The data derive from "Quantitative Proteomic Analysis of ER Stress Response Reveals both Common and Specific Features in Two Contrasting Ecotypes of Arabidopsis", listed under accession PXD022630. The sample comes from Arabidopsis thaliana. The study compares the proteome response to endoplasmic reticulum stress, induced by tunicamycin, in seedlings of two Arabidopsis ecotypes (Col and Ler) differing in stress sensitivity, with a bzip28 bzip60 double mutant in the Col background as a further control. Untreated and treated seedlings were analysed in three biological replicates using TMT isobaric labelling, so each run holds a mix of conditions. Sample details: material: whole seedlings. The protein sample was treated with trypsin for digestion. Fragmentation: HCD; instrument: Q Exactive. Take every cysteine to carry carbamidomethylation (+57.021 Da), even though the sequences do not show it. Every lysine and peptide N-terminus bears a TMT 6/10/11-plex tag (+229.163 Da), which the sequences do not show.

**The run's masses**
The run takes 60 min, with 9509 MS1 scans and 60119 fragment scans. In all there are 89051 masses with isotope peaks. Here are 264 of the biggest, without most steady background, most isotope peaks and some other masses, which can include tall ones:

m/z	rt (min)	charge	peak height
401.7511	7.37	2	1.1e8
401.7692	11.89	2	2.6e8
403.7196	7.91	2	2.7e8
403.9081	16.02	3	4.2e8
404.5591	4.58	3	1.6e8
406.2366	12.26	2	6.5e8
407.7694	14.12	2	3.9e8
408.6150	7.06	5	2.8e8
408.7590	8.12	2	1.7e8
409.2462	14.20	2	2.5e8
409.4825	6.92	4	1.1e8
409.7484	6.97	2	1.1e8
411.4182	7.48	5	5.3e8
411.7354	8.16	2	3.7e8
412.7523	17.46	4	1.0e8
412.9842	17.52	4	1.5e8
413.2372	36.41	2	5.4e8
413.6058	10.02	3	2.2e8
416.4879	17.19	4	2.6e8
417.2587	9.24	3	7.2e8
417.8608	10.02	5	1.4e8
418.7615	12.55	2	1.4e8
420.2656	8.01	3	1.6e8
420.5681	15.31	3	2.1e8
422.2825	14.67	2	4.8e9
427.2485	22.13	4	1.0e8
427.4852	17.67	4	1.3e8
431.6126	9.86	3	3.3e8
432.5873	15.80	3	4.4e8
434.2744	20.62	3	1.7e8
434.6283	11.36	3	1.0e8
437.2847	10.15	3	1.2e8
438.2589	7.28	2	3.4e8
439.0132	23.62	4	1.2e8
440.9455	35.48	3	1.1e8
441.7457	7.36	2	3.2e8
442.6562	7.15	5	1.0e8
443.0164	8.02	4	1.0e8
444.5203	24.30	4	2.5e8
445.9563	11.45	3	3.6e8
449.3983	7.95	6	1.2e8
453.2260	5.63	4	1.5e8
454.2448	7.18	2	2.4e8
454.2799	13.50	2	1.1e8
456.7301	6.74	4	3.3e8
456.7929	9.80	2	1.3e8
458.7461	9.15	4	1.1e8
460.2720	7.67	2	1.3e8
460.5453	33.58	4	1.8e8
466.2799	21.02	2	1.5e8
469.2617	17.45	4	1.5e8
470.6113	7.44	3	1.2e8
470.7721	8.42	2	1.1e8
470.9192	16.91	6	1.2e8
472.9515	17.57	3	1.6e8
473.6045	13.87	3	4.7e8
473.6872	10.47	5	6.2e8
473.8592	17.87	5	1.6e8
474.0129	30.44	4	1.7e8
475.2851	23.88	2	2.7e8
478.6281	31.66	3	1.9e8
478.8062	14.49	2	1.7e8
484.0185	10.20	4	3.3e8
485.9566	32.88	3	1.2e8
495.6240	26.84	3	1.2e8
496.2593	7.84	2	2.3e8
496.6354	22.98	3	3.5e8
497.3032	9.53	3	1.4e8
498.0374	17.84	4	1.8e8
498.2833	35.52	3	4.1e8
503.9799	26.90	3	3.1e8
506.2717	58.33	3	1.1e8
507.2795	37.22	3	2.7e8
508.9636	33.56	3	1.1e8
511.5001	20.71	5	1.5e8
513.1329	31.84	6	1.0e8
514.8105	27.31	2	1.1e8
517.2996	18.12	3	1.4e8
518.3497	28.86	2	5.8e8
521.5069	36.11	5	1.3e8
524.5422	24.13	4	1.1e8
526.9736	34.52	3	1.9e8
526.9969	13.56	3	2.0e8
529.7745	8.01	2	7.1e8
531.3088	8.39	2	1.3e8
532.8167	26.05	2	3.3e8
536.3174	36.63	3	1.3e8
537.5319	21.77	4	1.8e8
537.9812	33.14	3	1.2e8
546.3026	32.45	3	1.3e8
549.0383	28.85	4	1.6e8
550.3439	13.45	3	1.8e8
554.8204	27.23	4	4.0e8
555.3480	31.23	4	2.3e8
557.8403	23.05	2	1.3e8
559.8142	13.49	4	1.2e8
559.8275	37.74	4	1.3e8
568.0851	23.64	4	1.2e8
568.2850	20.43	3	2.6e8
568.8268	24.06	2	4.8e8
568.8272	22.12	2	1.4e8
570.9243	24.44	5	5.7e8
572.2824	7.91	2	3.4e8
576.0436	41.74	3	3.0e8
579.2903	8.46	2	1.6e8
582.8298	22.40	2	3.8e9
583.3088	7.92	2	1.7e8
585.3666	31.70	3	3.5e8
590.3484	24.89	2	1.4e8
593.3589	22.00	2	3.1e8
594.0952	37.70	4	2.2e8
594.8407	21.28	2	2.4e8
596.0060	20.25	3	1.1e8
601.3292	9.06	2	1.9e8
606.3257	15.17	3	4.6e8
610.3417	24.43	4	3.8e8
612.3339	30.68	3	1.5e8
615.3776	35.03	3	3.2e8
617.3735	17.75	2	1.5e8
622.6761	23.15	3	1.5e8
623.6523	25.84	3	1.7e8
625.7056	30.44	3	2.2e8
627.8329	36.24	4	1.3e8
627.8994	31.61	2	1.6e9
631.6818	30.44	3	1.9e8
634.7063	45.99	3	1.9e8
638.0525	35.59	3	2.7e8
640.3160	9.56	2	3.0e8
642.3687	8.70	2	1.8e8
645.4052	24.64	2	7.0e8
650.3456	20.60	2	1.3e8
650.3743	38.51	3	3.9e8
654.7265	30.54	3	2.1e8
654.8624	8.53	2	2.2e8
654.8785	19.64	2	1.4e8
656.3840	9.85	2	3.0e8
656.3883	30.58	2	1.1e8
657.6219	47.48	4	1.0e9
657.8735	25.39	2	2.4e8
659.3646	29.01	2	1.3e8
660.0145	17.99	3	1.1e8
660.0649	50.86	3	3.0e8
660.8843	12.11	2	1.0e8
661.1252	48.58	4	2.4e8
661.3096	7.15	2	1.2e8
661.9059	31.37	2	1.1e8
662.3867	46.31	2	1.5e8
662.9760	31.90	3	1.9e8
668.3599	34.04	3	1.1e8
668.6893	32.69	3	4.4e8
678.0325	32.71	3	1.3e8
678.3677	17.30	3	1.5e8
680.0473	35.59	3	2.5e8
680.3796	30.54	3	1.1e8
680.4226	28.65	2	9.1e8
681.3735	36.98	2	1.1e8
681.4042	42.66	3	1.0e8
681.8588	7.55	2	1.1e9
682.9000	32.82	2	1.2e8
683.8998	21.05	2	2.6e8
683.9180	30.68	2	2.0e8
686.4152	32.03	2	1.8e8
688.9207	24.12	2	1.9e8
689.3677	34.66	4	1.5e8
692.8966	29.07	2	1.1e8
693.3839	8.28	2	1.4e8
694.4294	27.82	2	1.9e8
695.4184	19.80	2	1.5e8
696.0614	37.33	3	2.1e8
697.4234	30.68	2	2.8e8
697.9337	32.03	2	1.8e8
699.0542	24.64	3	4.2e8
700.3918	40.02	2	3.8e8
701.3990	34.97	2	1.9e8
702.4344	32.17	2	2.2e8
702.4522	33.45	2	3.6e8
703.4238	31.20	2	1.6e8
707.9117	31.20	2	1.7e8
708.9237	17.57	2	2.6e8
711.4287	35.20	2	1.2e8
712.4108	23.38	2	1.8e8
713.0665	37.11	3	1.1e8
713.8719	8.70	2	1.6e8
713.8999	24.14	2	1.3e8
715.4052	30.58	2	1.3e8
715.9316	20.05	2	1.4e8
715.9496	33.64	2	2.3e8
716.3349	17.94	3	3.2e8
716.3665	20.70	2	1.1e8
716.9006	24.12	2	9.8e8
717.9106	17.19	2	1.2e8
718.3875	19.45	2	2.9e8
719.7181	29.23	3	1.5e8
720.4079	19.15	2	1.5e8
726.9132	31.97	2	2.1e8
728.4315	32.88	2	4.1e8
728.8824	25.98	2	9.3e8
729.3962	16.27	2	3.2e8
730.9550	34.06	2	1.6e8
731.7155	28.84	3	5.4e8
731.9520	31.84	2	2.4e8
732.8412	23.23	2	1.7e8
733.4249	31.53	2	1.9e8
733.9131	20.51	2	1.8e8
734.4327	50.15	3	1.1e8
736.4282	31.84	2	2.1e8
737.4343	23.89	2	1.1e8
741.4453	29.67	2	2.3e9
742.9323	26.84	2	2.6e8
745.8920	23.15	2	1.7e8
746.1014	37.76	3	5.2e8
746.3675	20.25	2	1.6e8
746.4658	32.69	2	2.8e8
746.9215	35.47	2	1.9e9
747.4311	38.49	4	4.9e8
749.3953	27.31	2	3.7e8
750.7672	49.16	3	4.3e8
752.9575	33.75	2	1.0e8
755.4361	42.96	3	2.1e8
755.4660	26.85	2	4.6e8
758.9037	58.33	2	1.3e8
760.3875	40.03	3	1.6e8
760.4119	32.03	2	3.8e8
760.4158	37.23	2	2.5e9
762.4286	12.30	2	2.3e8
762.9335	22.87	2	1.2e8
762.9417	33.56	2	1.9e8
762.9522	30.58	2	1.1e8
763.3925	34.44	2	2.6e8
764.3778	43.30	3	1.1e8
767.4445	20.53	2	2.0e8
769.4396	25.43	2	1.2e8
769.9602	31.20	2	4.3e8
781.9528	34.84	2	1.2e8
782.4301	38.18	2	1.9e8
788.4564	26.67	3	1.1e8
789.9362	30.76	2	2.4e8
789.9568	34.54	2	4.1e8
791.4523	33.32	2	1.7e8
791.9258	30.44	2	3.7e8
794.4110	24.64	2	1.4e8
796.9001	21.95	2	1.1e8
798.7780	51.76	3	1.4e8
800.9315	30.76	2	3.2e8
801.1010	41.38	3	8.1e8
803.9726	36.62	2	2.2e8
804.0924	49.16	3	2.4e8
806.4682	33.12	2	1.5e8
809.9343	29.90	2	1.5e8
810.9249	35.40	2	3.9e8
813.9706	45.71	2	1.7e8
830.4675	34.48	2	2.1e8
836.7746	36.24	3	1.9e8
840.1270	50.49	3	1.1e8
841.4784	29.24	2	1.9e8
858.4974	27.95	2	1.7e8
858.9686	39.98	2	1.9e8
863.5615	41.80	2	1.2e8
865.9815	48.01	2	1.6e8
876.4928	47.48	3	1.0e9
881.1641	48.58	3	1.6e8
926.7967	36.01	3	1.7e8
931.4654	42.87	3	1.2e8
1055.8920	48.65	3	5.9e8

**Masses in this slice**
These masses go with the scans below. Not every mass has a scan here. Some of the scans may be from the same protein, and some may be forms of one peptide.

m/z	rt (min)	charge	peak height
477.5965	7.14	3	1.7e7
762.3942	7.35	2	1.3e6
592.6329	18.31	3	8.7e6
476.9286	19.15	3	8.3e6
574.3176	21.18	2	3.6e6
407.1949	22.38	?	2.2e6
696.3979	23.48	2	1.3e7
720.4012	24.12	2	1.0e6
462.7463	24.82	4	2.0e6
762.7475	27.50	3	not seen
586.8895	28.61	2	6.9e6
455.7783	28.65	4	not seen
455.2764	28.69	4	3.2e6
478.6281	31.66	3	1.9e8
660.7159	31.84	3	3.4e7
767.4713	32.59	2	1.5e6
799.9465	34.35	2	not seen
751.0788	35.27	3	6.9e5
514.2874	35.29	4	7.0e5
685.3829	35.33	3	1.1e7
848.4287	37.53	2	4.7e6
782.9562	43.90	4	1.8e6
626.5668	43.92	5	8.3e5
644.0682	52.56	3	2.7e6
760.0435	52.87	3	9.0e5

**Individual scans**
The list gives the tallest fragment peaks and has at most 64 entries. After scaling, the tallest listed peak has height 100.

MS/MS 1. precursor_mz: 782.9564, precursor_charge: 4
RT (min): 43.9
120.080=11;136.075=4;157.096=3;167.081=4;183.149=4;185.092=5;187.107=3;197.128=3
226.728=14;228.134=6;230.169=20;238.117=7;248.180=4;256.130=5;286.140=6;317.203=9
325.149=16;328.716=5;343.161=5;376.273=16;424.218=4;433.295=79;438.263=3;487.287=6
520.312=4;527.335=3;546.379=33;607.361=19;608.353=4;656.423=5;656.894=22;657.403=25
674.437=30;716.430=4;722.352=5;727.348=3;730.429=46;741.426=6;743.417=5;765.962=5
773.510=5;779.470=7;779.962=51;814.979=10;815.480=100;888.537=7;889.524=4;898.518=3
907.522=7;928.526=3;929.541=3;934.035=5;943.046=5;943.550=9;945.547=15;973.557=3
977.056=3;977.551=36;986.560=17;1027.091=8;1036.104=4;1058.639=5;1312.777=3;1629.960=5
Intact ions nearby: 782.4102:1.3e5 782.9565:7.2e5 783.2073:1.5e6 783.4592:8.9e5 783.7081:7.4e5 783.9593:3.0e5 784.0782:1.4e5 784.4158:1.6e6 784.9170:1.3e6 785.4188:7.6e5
Putative IDs: {"SPLVDKDVFVAPSASVIGDVQIGK": 0.99}
Protein: Gamma carbonic anhydrase 2, mitochondrial (GAMMACA2, Q9C6B3)
Peak identities: y1 (376.273), y2 (433.295), y3 (546.379), y4 (674.437), y5 (773.510), y6 (888.537), y7 (945.547), y8 (1058.639), b1 (317.203), b3 (527.335), b5 (741.426), b7++ (607.361), b8 (1312.777), b8++ (656.894), b9++ (730.429), b10++ (779.962), b11 (1629.960), b11++ (815.480), b13++ (907.522), b14++ (943.046), b15++ (986.560), b16++ (1036.104), y4-H2O (656.423), y4-NH3 (657.403), y7-NH3 (928.526), b13-H2O++ (898.518), b14-H2O++ (934.035), b15-H2O++ (977.551), b16-H2O++ (1027.091), internal PS-CO (157.096), internal PS-H2O (167.081), internal PS (185.092), internal SV (187.107), internal VQ (228.134), internal APS-H2O (238.117), internal APS (256.130), internal IGD (286.140), internal DVQ (343.161), immonium F (120.080), whole tag (230.169), y7-NH3 isotope (929.541), b14++ isotope (943.550)

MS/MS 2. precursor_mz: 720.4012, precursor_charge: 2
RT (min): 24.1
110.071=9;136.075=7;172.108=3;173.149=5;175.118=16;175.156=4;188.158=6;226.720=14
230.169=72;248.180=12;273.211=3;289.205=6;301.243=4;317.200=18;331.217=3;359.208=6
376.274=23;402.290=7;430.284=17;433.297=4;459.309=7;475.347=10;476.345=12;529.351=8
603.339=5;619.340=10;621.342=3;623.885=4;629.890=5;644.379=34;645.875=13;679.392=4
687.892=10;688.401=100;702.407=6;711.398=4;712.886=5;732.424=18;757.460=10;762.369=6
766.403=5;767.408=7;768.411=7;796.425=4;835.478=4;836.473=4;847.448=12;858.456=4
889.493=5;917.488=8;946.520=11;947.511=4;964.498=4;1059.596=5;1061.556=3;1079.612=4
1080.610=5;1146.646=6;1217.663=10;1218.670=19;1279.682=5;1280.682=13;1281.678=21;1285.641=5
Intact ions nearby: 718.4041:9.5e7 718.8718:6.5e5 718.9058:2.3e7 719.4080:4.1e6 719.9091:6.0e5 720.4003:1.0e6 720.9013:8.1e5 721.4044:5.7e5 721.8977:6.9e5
Putative IDs: {"SIVDLCM[Oxidation]K": 0.99}
Protein: Eukaryotic translation initiation factor 3 subunit D (TIF3D1, P56820)
Peak identities: y1 (376.274), y4 (796.425), b1 (317.200), b2 (430.284), b3 (529.351), b4 (644.379), b5 (757.460), b6 (917.488), y2-CH4SO (459.309), y3-CH4SO (619.340), y4-CH4SO (732.424), y5-CH4SO (847.448), y6-CH4SO (946.520), y7-CH4SO (1059.596), a1 (289.205), a2 (402.290), a6 (889.493), precursor-CH4SO++ (688.401), precursor-H2O++ (711.398), whole tag (230.169), y6-CH4SO isotope (947.511)

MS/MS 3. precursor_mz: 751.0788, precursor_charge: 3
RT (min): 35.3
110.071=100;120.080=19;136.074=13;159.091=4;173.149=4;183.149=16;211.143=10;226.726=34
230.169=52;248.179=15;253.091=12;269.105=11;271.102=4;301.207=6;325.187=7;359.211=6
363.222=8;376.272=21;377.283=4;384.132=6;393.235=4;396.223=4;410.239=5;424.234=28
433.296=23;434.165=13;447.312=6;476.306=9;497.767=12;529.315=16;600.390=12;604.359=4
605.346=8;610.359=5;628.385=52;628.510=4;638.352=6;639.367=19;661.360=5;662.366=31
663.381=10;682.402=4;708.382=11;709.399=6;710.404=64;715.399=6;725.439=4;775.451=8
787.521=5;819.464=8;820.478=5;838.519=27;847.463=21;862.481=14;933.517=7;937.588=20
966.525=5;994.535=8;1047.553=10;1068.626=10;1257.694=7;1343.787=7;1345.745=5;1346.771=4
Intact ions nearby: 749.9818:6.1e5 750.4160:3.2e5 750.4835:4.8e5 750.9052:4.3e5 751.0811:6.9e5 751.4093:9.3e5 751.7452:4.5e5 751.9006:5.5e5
Putative IDs: {"FVYAHFPINASIGGDGK": 0.99}
Protein: Large ribosomal subunit protein uL6z/uL6y (RPL9B, P49209)
Peak identities: y1 (376.272), y2 (433.296), y4 (605.346), y5 (662.366), y6 (775.451), y7 (862.481), y8 (933.517), y9 (1047.553), y11 (1257.694), b2 (476.306), b3 (639.367), b4 (710.404), b5 (847.463), b5++ (424.234), b6 (994.535), b6++ (497.767), a4 (682.402), a5 (819.464), a6 (966.525), internal PI-CO (183.149), internal PI (211.143), internal PIN (325.187), internal PINA (396.223), immonium H (110.071), immonium F (120.080), immonium Y (136.074), whole tag (230.169), y1 isotope (377.283), y5 isotope (663.381), a5 isotope (820.478)

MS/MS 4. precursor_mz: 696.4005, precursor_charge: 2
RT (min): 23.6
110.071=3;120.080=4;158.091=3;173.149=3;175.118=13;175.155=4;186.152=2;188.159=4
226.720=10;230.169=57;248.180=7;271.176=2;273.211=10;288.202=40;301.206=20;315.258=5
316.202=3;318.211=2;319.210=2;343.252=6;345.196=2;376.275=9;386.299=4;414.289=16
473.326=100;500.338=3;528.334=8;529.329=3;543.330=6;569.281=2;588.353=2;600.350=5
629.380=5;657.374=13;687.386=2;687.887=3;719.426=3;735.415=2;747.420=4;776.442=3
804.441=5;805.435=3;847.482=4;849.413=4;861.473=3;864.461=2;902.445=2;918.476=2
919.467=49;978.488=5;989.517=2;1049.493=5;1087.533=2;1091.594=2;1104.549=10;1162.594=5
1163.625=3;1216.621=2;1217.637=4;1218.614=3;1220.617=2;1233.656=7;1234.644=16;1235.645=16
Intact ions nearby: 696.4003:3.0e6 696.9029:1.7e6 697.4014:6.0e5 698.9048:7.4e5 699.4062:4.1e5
Putative IDs: {"ALNEFDPK": 0.99}
Protein: Eukaryotic translation initiation factor 3 subunit D (TIF3D1, P56820)
Peak identities: y1 (376.275), y2 (473.326), y3 (588.353), y4 (735.415), y5 (864.461), y7 (1091.594), b1 (301.206), b2 (414.289), b3 (528.334), b4 (657.374), b5 (804.441), b6 (919.467), b6-NH3 (902.445), a1 (273.211), a3 (500.338), a4 (629.380), a5 (776.442), precursor-H2O++ (687.386), precursor-NH3++ (687.887), immonium F (120.080), whole tag (230.169), b3 isotope (529.329), b5 isotope (805.435)

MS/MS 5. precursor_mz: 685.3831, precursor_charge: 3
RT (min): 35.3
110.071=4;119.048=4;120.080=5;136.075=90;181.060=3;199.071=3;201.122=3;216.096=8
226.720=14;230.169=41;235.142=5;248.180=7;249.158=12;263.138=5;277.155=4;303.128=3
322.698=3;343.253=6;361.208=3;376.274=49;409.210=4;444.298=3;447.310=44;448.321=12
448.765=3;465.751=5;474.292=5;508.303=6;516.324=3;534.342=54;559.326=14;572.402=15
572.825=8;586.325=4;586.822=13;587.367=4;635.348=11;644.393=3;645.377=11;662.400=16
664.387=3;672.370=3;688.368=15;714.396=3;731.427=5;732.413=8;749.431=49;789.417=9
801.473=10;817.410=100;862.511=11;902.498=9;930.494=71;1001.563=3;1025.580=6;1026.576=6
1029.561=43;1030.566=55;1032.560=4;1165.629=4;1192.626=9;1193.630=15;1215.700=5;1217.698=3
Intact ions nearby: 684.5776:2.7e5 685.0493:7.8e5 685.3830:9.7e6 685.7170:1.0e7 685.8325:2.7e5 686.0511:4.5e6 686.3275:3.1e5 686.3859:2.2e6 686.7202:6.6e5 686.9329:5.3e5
Putative IDs: {"LTDEEIVYISQSAK": 0.99}
Protein: Gamma carbonic anhydrase 2, mitochondrial (GAMMACA2, Q9C6B3)
Peak identities: y1 (376.274), y2 (447.310), y3 (534.342), y4 (662.400), y5 (749.431), y6 (862.511), y7 (1025.580), b1 (343.253), b2 (444.298), b3 (559.326), b4 (688.368), b5 (817.410), b6 (930.494), b7 (1029.561), b8 (1192.626), y3-H2O (516.324), y4-H2O (644.393), y4-NH3 (645.377), y4-H2O++ (322.698), y5-H2O (731.427), a5 (789.417), a6 (902.498), a7 (1001.563), internal IS (201.122), internal SQ (216.096), internal VY-CO (235.142), internal YI-CO (249.158), internal VY (263.138), internal YI (277.155), internal SQS (303.128), immonium Y (136.075), whole tag (230.169), y2 isotope (448.321), y7 isotope (1026.576), b7 isotope (1030.566)

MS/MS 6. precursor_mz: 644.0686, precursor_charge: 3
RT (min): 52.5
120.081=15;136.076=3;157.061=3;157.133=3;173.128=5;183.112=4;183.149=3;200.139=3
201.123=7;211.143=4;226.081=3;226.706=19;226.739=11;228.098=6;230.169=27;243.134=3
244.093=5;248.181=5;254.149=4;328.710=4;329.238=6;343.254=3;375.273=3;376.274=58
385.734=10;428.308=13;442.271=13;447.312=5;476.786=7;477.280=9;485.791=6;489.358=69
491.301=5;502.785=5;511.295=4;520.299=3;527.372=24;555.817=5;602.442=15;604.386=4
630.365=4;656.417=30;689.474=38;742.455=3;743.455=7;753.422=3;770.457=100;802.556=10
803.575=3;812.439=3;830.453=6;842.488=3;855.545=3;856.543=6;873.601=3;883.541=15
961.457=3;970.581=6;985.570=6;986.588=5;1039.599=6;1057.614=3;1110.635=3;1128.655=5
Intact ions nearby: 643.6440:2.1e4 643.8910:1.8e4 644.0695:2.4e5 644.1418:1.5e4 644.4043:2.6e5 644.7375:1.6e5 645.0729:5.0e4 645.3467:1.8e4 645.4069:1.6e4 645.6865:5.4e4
Putative IDs: {"VVVENISSALSILK": 0.99}
Protein: Protein TIC110, chloroplastic (TIC110, Q8LPR9)
Peak identities: y1 (376.274), y2 (489.358), y3 (602.442), y4 (689.474), y5 (802.556), y6 (873.601), b1 (329.238), b2 (428.308), b3 (527.372), b4 (656.417), b5 (770.457), b6 (883.541), b7 (970.581), b8 (1057.614), b9 (1128.655), b5-NH3 (753.422), b8-H2O (1039.599), b9-H2O (1110.635), a5 (742.455), a6 (855.545), internal IS-CO (173.128), internal IS-H2O (183.112), internal IS (201.123), internal EN-H2O (226.081), internal EN (244.093), whole tag (230.169)

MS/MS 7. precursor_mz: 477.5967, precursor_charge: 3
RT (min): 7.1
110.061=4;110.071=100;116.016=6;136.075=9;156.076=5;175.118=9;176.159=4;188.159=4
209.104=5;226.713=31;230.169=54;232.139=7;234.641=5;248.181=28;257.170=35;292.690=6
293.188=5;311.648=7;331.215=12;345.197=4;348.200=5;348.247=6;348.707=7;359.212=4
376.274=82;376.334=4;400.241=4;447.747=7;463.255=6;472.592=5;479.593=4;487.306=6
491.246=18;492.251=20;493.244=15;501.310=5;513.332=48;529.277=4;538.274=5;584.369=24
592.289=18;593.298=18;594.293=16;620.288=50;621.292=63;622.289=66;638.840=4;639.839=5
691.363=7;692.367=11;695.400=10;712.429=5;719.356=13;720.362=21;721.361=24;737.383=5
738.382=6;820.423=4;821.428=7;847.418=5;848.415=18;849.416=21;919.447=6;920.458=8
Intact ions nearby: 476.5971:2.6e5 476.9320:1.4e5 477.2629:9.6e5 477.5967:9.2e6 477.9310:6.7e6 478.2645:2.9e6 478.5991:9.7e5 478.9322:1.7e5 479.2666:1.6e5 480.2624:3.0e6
Putative IDs: {"TCEVQAHK": 0.99}
Protein: peptidylprolyl isomerase (AT9943_LOCUS21644, A0A7G2FII8)
Peak identities: y1 (376.274), y2 (513.332), y2++ (257.170), y3 (584.369), y3++ (292.690), y4 (712.429), b1 (331.215), b2 (491.246), b3 (620.288), b4 (719.356), b5 (847.418), y4-NH3 (695.400), y4-NH3++ (348.200), a2 (463.255), a3 (592.289), a4 (691.363), internal AH (209.104), immonium H (110.071), whole tag (230.169)

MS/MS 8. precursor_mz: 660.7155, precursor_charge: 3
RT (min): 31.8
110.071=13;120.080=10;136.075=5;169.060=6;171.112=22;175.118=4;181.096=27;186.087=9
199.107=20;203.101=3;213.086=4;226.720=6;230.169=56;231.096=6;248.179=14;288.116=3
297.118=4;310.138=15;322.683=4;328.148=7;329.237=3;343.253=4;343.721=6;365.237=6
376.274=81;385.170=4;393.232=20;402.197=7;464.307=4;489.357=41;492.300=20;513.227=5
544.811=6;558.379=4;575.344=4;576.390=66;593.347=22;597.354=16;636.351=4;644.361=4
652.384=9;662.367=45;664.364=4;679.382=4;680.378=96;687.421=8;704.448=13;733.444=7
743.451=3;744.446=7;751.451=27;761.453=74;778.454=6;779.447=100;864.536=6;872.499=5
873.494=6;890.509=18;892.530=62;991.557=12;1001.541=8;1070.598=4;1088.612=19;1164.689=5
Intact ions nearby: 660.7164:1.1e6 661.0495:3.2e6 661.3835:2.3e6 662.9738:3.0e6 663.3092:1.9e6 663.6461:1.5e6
Putative IDs: {"YVTSVLPTEGQSLK": 0.99}
Protein: Protein TIC110, chloroplastic (TIC110, Q8LPR9)
Peak identities: y1 (376.274), y2 (489.357), y3 (576.390), y4 (704.448), y6 (890.509), y7 (991.557), y8 (1088.612), y8++ (544.811), b1 (393.232), b2 (492.300), b3 (593.347), b4 (680.378), b5 (779.447), b6 (892.530), y3-H2O (558.379), y4-NH3 (687.421), y4-H2O++ (343.721), y5-H2O (743.451), y5-NH3 (744.446), y6-H2O (872.499), y8-H2O (1070.598), b4-H2O (662.367), a1 (365.237), a2 (464.307), a4 (652.384), a5 (751.451), a6 (864.536), internal PT-CO (171.112), internal PT-H2O (181.096), internal GQ (186.087), internal PT (199.107), internal TE-CO (203.101), internal TE-H2O (213.086), internal TE (231.096), internal TEG (288.116), internal PTE-H2O (310.138), internal PTE (328.148), internal PTEG (385.170), internal PTEGQ (513.227), immonium Y (136.075), whole tag (230.169), y6-H2O isotope (873.494)

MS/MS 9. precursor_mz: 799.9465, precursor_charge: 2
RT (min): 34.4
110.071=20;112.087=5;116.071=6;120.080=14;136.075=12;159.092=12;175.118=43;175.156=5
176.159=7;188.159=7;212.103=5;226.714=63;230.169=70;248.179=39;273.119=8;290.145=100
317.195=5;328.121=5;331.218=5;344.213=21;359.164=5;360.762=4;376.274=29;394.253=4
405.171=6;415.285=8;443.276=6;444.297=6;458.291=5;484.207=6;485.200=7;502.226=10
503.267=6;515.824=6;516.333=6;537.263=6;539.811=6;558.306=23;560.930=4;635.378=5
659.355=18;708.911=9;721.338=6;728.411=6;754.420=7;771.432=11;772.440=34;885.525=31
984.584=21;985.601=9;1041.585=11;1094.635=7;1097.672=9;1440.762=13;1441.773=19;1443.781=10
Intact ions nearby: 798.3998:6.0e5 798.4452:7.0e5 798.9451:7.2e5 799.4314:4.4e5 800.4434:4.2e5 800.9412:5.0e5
Putative IDs: {"NVDTLIVIPN[Deamidated]DR": 0.99}
Protein: Cell division protein FtsZ homolog 1, chloroplastic (FTSZ1, Q42545)
Peak identities: y1 (175.118), y2 (290.145), y3 (405.171), y4 (502.226), y9 (1041.585), b1 (344.213), b2 (443.276), b3 (558.306), b4 (659.355), b5 (772.440), b6 (885.525), b7 (984.584), b8 (1097.672), y2-NH3 (273.119), y4-H2O (484.207), y4-NH3 (485.200), b5-H2O (754.420), a2 (415.285), immonium R-NH3 (112.087), whole tag (230.169), b7 isotope (985.601)

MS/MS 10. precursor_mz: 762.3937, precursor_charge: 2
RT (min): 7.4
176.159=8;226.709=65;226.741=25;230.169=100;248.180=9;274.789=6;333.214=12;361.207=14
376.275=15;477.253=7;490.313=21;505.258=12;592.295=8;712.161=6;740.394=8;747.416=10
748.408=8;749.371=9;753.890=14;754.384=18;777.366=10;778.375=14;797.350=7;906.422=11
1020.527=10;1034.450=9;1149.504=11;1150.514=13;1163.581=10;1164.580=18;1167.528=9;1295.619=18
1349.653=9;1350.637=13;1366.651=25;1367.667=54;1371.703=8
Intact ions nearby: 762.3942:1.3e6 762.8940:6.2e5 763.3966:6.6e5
Putative IDs: {"MGSSGQQENK": 0.99}
Protein: Cell division protein FtsZ homolog 1, chloroplastic (FTSZ1, Q42545)
Peak identities: y1 (376.275), y2 (490.313), y4 (747.416), y9 (1163.581), b1 (361.207), b3 (505.258), b4 (592.295), b6 (777.366), b8 (1034.450), a1 (333.214), a3 (477.253), a6 (749.371), precursor-NH3++ (753.890), whole tag (230.169), y4 isotope (748.408), precursor-NH3++ isotope (754.384)

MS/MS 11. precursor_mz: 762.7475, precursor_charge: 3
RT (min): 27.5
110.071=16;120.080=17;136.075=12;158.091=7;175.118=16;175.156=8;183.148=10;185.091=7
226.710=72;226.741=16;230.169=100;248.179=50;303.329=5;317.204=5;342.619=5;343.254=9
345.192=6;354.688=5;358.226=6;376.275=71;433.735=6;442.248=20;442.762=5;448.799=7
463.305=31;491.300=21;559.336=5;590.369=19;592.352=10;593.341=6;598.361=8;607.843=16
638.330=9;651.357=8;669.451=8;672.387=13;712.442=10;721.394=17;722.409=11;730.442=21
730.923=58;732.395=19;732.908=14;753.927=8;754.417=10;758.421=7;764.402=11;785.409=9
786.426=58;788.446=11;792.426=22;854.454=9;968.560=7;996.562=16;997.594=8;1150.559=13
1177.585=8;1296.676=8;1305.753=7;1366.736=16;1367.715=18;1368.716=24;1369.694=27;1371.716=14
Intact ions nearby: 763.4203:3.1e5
Putative IDs: {"GLGTGGNPLLGEQAAEESK": 0.99}
Protein: Cell division protein FtsZ homolog 1, chloroplastic (FTSZ1, Q42545)
Peak identities: y1 (376.275), y2 (463.305), y3 (592.352), y4 (721.394), y5 (792.426), y9 (1177.585), b6 (672.387), b7 (786.426), b9 (996.562), a9 (968.560), whole tag (230.169), y4 isotope (722.409)

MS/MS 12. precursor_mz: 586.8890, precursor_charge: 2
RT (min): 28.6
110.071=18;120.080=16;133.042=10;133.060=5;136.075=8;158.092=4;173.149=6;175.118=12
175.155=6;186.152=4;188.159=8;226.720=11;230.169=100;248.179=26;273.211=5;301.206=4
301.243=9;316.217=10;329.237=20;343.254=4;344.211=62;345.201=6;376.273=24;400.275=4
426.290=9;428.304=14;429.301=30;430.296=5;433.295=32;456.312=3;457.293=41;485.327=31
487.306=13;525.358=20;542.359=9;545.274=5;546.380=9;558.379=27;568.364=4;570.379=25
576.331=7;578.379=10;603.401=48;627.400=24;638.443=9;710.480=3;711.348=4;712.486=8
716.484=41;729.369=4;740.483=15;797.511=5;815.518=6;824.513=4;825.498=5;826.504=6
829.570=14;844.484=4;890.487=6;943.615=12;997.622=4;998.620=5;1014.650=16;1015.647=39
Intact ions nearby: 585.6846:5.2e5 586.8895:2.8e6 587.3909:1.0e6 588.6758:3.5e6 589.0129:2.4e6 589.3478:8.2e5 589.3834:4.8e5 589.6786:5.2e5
Putative IDs: {"NILGLGK": 0.99}
Protein: Protein TIC110, chloroplastic (TIC110, Q8LPR9)
Peak identities: y1 (376.273), y2 (433.295), y3 (546.380), y4 (603.401), y5 (716.484), y6 (829.570), b1 (344.211), b2 (457.293), b3 (570.379), b4 (627.400), b5 (740.483), b6 (797.511), a1 (316.217), a2 (429.301), a5 (712.486), precursor-NH3++ (578.379), whole tag (230.169)

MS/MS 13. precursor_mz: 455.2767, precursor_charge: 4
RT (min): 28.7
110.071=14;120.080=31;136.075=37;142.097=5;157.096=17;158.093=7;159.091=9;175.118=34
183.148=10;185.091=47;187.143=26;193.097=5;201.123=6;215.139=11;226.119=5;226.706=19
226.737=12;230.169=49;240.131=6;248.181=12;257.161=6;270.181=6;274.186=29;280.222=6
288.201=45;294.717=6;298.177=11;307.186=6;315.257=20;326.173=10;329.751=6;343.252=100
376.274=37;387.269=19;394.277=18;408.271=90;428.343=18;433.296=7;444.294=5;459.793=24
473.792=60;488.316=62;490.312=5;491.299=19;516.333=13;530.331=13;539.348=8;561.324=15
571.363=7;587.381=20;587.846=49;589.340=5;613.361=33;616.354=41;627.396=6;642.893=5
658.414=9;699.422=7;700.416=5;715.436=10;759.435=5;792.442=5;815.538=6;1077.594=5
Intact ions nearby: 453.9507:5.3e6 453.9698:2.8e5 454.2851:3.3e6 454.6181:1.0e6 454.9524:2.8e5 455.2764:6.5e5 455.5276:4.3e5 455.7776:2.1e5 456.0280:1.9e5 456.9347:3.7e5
Putative IDs: {"KVEMLDGVTIVR": 0.99}
Protein: Large ribosomal subunit protein uL6z/uL6y (RPL9B, P49209)
Peak identities: y1 (175.118), y2 (274.186), y3 (387.269), y4 (488.316), y5 (587.381), y7 (759.435), b3 (815.538), b3++ (408.271), b4++ (473.792), b5++ (530.331), b6++ (587.846), b7++ (616.354), y1-NH3 (158.093), y2-NH3 (257.161), whole tag (230.169)

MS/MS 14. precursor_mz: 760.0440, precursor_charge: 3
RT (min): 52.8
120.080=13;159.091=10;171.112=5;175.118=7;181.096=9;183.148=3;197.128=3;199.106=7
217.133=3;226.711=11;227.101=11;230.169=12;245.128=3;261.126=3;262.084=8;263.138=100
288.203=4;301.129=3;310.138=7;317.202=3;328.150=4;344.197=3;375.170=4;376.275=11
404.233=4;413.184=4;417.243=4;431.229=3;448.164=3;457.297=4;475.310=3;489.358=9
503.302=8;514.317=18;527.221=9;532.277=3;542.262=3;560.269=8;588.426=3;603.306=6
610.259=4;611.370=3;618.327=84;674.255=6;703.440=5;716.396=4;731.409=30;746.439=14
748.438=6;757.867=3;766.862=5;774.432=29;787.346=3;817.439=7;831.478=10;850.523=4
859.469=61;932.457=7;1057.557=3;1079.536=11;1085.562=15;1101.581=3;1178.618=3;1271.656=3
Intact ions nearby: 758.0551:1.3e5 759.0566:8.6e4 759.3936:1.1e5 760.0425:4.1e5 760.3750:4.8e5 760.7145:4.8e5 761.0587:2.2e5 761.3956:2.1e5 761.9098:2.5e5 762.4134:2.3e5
Putative IDs: {"SSVDIQPEWNM[Oxidation]LEQIPF": 0.99}
Protein: Eukaryotic translation initiation factor 3 subunit D (TIF3D1, P56820)
Peak identities: y2 (263.138), b1 (317.202), b2 (404.233), b3 (503.302), b4 (618.327), b5 (731.409), b6 (859.469), b8 (1085.562), y2-H2O (245.128), a3 (475.310), a6 (831.478), a8 (1057.557), internal PE-CO (199.106), internal PE (227.101), internal M[Oxidation]L (261.126), internal NM[Oxidation] (262.084), internal WN (301.129), internal NM[Oxidation]L (375.170), internal PEW (413.184), internal WNM[Oxidation] (448.164), internal PEWN (527.221), internal PEWNM[Oxidation] (674.255), internal PEWNM[Oxidation]L (787.346), immonium F (120.080), immonium W (159.091), whole tag (230.169)

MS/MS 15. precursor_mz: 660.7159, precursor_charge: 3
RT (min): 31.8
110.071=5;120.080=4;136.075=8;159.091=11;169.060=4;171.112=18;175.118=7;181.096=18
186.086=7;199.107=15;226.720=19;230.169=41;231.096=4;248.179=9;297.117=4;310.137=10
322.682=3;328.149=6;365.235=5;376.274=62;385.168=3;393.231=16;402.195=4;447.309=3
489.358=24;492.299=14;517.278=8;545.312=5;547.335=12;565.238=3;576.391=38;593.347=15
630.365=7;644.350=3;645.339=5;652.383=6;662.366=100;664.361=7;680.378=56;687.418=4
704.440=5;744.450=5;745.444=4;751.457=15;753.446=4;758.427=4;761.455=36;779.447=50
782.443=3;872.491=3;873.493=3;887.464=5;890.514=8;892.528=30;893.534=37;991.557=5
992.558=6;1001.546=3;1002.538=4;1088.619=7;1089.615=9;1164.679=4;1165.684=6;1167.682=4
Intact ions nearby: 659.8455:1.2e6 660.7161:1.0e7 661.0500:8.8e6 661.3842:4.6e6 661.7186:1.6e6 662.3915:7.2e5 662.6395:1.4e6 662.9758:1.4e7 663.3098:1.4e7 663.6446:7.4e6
The same precursor as scan 8 and at about the same time. Shared peaks include that scan's b6, y1, y2, y3, y4, y6, y7 and y8.
Putative IDs: {"YVTSVLPTEGQSLK": 0.99}
Protein: Protein TIC110, chloroplastic (TIC110, Q8LPR9)
Peak identities: y1 (376.274), y2 (489.358), y3 (576.391), y4 (704.440), y6 (890.514), y7 (991.557), y8 (1088.619), b1 (393.231), b2 (492.299), b3 (593.347), b4 (680.378), b5 (779.447), b6 (892.528), y4-NH3 (687.418), y6-H2O (872.491), y6-NH3 (873.493), b4-H2O (662.366), a1 (365.235), a4 (652.383), a5 (751.457), internal PT-CO (171.112), internal PT-H2O (181.096), internal GQ (186.086), internal PT (199.107), internal TE (231.096), internal PTE-H2O (310.137), internal PTE (328.149), internal PTEG (385.168), immonium Y (136.075), whole tag (230.169), y7 isotope (992.558)

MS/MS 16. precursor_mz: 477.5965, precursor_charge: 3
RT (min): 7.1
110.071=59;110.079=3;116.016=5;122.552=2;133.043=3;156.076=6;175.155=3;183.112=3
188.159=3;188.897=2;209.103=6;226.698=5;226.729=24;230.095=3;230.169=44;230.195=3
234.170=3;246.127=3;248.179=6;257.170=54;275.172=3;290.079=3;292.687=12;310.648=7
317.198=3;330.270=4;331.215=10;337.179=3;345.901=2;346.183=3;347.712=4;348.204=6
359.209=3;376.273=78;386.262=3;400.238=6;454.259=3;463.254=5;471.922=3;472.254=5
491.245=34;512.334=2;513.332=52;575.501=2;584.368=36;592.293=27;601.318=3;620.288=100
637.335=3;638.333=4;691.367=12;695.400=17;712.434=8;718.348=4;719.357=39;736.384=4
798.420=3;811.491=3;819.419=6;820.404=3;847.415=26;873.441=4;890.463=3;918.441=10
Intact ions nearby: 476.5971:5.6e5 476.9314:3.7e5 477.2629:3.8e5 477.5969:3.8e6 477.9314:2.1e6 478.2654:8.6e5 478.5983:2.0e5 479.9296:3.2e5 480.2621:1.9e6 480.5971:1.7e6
Same precursor as scan 7 and at about the same time. Shared peaks include scan 7's b3, b4, b5, y1, y2, y2++, y3 and y3++.
Putative IDs: {"TCEVQAHK": 0.99}
Protein: peptidylprolyl isomerase (AT9943_LOCUS21644, A0A7G2FII8)
Peak identities: y1 (376.273), y2 (513.332), y2++ (257.170), y3 (584.368), y3++ (292.687), y5 (811.491), b1 (331.215), b2 (491.245), b3 (620.288), b4 (719.357), b5 (847.415), b6 (918.441), y4-NH3 (695.400), y4-NH3++ (348.204), a2 (463.254), a3 (592.293), a4 (691.367), a5 (819.419), a6 (890.463), precursor-NH3+++ (471.922), internal AH (209.103), internal CE (290.079), immonium H (110.071), immonium C(cam) (133.043), whole tag (230.169), precursor-NH3+++ isotope (472.254)

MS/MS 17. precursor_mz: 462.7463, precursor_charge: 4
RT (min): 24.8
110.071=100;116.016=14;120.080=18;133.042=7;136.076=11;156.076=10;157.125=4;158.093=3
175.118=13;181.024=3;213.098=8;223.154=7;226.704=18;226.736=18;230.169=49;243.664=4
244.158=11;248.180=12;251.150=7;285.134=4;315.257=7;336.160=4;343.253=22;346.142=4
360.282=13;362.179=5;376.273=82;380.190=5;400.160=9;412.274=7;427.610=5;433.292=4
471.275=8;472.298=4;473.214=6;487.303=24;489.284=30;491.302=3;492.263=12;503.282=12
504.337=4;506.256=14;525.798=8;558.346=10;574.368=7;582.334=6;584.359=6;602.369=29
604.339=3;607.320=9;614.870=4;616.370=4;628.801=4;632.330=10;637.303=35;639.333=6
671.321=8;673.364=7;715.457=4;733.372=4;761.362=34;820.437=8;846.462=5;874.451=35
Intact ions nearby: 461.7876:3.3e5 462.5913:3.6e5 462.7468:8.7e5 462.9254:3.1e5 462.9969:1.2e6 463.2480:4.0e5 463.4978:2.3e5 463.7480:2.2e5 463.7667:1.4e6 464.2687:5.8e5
Putative IDs: {"LCEELHFDAQK": 0.99}
Protein: Protein TIC110, chloroplastic (TIC110, Q8LPR9)
Peak identities: y1 (376.273), y2 (504.337), b1 (343.253), b2 (503.282), b3 (632.330), b4 (761.362), b5 (874.451), b6++ (506.256), b8++ (637.303), y2-NH3 (487.303), y2-NH3++ (244.158), y3-NH3 (558.346), y5-NH3 (820.437), a1 (315.257), a3 (604.339), a4 (733.372), a5 (846.462), internal LH-CO (223.154), internal LH (251.150), internal HF (285.134), internal ELH-H2O (362.179), internal ELH (380.190), internal HFD (400.160), immonium H (110.071), immonium F (120.080), immonium C(cam) (133.042), whole tag (230.169)

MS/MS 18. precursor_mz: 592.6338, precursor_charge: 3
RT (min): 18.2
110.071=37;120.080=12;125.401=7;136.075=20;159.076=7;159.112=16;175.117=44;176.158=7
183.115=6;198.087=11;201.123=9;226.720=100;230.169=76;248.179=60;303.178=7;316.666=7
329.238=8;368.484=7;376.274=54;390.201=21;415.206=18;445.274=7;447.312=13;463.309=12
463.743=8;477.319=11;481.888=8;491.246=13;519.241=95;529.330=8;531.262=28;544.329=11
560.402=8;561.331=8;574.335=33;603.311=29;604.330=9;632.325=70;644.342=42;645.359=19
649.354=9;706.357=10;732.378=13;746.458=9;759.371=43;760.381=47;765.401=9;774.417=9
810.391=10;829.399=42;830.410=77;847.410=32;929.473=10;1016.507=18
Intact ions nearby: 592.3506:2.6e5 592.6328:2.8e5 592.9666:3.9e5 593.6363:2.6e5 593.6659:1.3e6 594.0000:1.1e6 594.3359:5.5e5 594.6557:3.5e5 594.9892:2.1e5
Putative IDs: {"CELQSVADLNNQR": 0.99}
Protein: Eukaryotic translation initiation factor 3 subunit D (TIF3D1, P56820)
Peak identities: y1 (175.117), y2 (303.178), y4 (531.262), y5 (644.342), y6 (759.371), y7 (830.410), y8 (929.473), y9 (1016.507), b1 (390.201), b2 (519.241), b3 (632.325), b4 (760.381), b5 (847.410), b5-H2O (829.399), a2 (491.246), a3 (604.330), a4 (732.378), whole tag (230.169)

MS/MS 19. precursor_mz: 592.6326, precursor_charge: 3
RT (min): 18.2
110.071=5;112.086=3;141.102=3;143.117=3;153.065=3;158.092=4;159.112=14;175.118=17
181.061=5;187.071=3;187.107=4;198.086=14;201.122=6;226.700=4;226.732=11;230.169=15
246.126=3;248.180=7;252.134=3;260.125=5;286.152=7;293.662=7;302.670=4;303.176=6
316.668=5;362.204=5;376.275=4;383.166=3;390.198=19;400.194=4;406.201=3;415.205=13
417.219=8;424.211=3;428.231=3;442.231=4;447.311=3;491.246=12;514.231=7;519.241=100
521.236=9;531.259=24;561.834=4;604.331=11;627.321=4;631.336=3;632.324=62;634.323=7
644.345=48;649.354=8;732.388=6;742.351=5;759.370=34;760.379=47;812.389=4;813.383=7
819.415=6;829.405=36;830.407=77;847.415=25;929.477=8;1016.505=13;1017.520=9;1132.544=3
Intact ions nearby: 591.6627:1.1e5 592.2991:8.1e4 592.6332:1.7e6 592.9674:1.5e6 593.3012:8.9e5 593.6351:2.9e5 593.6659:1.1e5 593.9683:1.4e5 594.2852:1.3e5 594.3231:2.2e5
The same precursor as scan 18 and at about the same time. The peaks in common include that scan's y1, y2, y4, y5, y6, y7, y8 and y9.
Putative IDs: {"CELQSVADLNNQR": 0.99}
Protein: Eukaryotic translation initiation factor 3 subunit D (TIF3D1, P56820)
Peak identities: y1 (175.118), y2 (303.176), y3 (417.219), y4 (531.259), y5 (644.345), y6 (759.370), y7 (830.407), y8 (929.477), y9 (1016.505), b1 (390.198), b2 (519.241), b3 (632.324), b4 (760.379), b5 (847.415), b7 (1017.520), b8 (1132.544), y1-NH3 (158.092), y2-NH3 (286.152), y3-NH3 (400.194), y4-NH3 (514.231), y5-NH3 (627.321), y7-NH3 (813.383), b5-H2O (829.405), a1 (362.204), a2 (491.246), a3 (604.331), a4 (732.388), a5 (819.415), internal SV-CO (159.112), internal AD (187.071), internal SV (187.107), immonium R-NH3 (112.086), whole tag (230.169)

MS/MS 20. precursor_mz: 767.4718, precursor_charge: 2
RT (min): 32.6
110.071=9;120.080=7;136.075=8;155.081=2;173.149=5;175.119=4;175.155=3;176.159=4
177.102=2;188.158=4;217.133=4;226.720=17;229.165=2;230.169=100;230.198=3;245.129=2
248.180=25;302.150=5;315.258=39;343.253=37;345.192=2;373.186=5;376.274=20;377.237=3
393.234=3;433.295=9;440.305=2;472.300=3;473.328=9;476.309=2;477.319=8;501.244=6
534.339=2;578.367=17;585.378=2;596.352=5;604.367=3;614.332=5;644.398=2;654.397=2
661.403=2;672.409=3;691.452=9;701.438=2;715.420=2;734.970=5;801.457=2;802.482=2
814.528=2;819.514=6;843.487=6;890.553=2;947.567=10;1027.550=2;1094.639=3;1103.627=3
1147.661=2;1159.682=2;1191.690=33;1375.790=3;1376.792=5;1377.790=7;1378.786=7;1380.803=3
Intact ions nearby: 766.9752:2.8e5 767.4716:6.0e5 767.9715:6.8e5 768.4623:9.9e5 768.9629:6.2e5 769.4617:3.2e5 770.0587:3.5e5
Putative IDs: {"IPFGAQITTK": 0.99}
Protein: Protein TIC110, chloroplastic (TIC110, Q8LPR9)
Peak identities: y1 (376.274), y2 (477.319), y3 (578.367), y4 (691.452), y5 (819.514), y6 (890.553), y7 (947.567), y8 (1094.639), y9 (1191.690), y9++ (596.352), b1 (343.253), b2 (440.305), b4 (644.398), b5 (715.420), b6 (843.487), y5-NH3 (802.482), a1 (315.258), internal PF-CO (217.133), internal PF (245.129), internal PFG (302.150), internal PFGA (373.186), internal PFGAQ (501.244), internal PFGAQI (614.332), immonium F (120.080), whole tag (230.169)

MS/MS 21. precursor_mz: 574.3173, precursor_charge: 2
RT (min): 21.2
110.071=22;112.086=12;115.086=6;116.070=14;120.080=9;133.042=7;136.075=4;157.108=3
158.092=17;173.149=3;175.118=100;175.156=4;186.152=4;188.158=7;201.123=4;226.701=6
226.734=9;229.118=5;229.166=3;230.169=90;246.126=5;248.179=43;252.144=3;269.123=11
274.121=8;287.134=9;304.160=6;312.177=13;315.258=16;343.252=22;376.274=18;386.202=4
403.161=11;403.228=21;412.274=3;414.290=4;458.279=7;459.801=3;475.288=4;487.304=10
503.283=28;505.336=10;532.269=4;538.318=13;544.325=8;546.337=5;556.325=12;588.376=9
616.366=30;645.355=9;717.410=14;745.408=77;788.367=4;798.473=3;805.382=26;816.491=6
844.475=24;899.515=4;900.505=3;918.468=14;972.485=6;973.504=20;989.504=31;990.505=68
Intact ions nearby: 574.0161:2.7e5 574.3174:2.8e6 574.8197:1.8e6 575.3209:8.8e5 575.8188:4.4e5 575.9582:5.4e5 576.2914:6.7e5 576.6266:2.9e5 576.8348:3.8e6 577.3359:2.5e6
Putative IDs: {"LCLEVER": 0.99}
Protein: Phorbol-ester/DAG-type domain-containing protein (AN1_LOCUS8564, A0A5S9X000)
Peak identities: y1 (175.118), y2 (304.160), y3 (403.228), y4 (532.269), y5 (645.355), y6 (805.382), b1 (343.252), b2 (503.283), b3 (616.366), b4 (745.408), b5 (844.475), y1-H2O (157.108), y1-NH3 (158.092), y2-NH3 (287.134), y3-NH3 (386.202), a1 (315.258), a2 (475.288), a3 (588.376), a4 (717.410), a5 (816.491), internal EV-CO (201.123), internal EV (229.118), internal CL-CO (246.126), internal CL (274.121), internal CLE (403.161), immonium R-NH3 (112.086), immonium C(cam) (133.042), whole tag (230.169)

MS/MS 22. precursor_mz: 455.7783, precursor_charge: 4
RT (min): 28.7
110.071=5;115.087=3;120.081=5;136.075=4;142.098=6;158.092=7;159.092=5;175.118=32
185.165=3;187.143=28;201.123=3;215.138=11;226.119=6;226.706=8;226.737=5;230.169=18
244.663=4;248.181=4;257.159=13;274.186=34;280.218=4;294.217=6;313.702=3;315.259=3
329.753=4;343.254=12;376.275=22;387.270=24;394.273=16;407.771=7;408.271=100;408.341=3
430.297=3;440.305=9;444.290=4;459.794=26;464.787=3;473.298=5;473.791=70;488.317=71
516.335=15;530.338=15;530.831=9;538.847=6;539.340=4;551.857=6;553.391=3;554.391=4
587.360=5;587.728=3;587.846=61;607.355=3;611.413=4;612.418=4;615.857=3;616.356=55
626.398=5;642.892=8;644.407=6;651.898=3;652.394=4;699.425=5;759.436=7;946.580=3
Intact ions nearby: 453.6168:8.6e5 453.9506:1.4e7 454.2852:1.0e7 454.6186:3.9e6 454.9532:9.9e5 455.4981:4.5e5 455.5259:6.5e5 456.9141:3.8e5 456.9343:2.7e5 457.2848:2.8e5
Putative IDs: {"KVEMLDGVTIVR with an M+2 precursor": 0.99}
Protein: Large ribosomal subunit protein uL6z/uL6y (RPL9B, P49209)
Peak identities: y1 (175.118), y2 (274.186), y3 (387.270), y4 (488.317), y4++ (244.663), y6 (644.407), y7 (759.436), b1++ (294.217), b3++ (408.271), b4 (946.580), b4++ (473.791), b5++ (530.338), b6++ (587.846), b7++ (616.356), y1-NH3 (158.092), y2-NH3 (257.159), y6-H2O (626.398), y6-H2O++ (313.702), b4-H2O++ (464.787), b7-H2O++ (607.355), internal TI-CO (187.143), internal VT (201.123), internal TI (215.138), whole tag (230.169), b5++ isotope (530.831)

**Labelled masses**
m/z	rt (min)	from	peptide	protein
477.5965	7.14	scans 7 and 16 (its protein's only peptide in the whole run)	TCEVQAHK	peptidylprolyl isomerase (A0A7G2FII8) (rests on one peptide)
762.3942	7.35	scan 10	MGSSGQQENK	FTSZ1
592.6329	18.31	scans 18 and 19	CELQSVADLNNQR	TIF3D1
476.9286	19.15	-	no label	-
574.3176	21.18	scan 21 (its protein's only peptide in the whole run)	LCLEVER	Phorbol-ester/DAG-type domain-containing protein (A0A5S9X000) (rests on one peptide)
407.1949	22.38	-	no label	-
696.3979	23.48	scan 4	ALNEFDPK	TIF3D1
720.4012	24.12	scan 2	SIVDLCM[Oxidation]K	TIF3D1
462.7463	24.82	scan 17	LCEELHFDAQK	TIC110
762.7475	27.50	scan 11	GLGTGGNPLLGEQAAEESK	FTSZ1
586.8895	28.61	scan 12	NILGLGK	TIC110
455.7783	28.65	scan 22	KVEMLDGVTIVR with an M+2 precursor	RPL9B
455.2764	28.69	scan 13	KVEMLDGVTIVR	RPL9B
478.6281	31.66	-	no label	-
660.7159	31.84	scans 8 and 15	YVTSVLPTEGQSLK	TIC110
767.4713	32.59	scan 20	IPFGAQITTK	TIC110
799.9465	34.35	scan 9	NVDTLIVIPN[Deamidated]DR	FTSZ1
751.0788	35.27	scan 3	FVYAHFPINASIGGDGK	RPL9B
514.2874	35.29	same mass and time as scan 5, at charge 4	LTDEEIVYISQSAK	GAMMACA2
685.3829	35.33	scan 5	LTDEEIVYISQSAK	GAMMACA2
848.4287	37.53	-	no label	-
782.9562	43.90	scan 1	SPLVDKDVFVAPSASVIGDVQIGK	GAMMACA2
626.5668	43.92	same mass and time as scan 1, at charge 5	SPLVDKDVFVAPSASVIGDVQIGK	GAMMACA2
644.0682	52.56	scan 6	VVVENISSALSILK	TIC110
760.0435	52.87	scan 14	SSVDIQPEWNM[Oxidation]LEQIPF	TIF3D1

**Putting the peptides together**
- Scans 1 and 5: 2 peptides of Gamma carbonic anhydrase 2, mitochondrial (GAMMACA2, Q9C6B3). These scans cover residues 52-75 and 192-205 of its 278 residues.
- Scans 2, 4, 14, 18 and 19: 4 peptides of Eukaryotic translation initiation factor 3 subunit D (TIF3D1, P56820). These scans cover residues 183-199, 396-408, 415-422 and 512-519 of its 591 residues.
- Scans 3, 13 and 22: 2 peptides of Large ribosomal subunit protein uL6z/uL6y (RPL9B, P49209). These scans cover residues 97-113 and 128-139 of its 194 residues.
- Scans 6, 8, 12, 15, 17 and 20: 5 peptides of Protein TIC110, chloroplastic (TIC110, Q8LPR9). These scans cover residues 196-209, 349-362, 453-459, 500-510 and 736-745 of its 1016 residues.
- Scans 9, 10 and 11: 3 peptides of Cell division protein FtsZ homolog 1, chloroplastic (FTSZ1, Q42545). These scans cover residues 130-148, 219-230 and 398-407 of its 433 residues.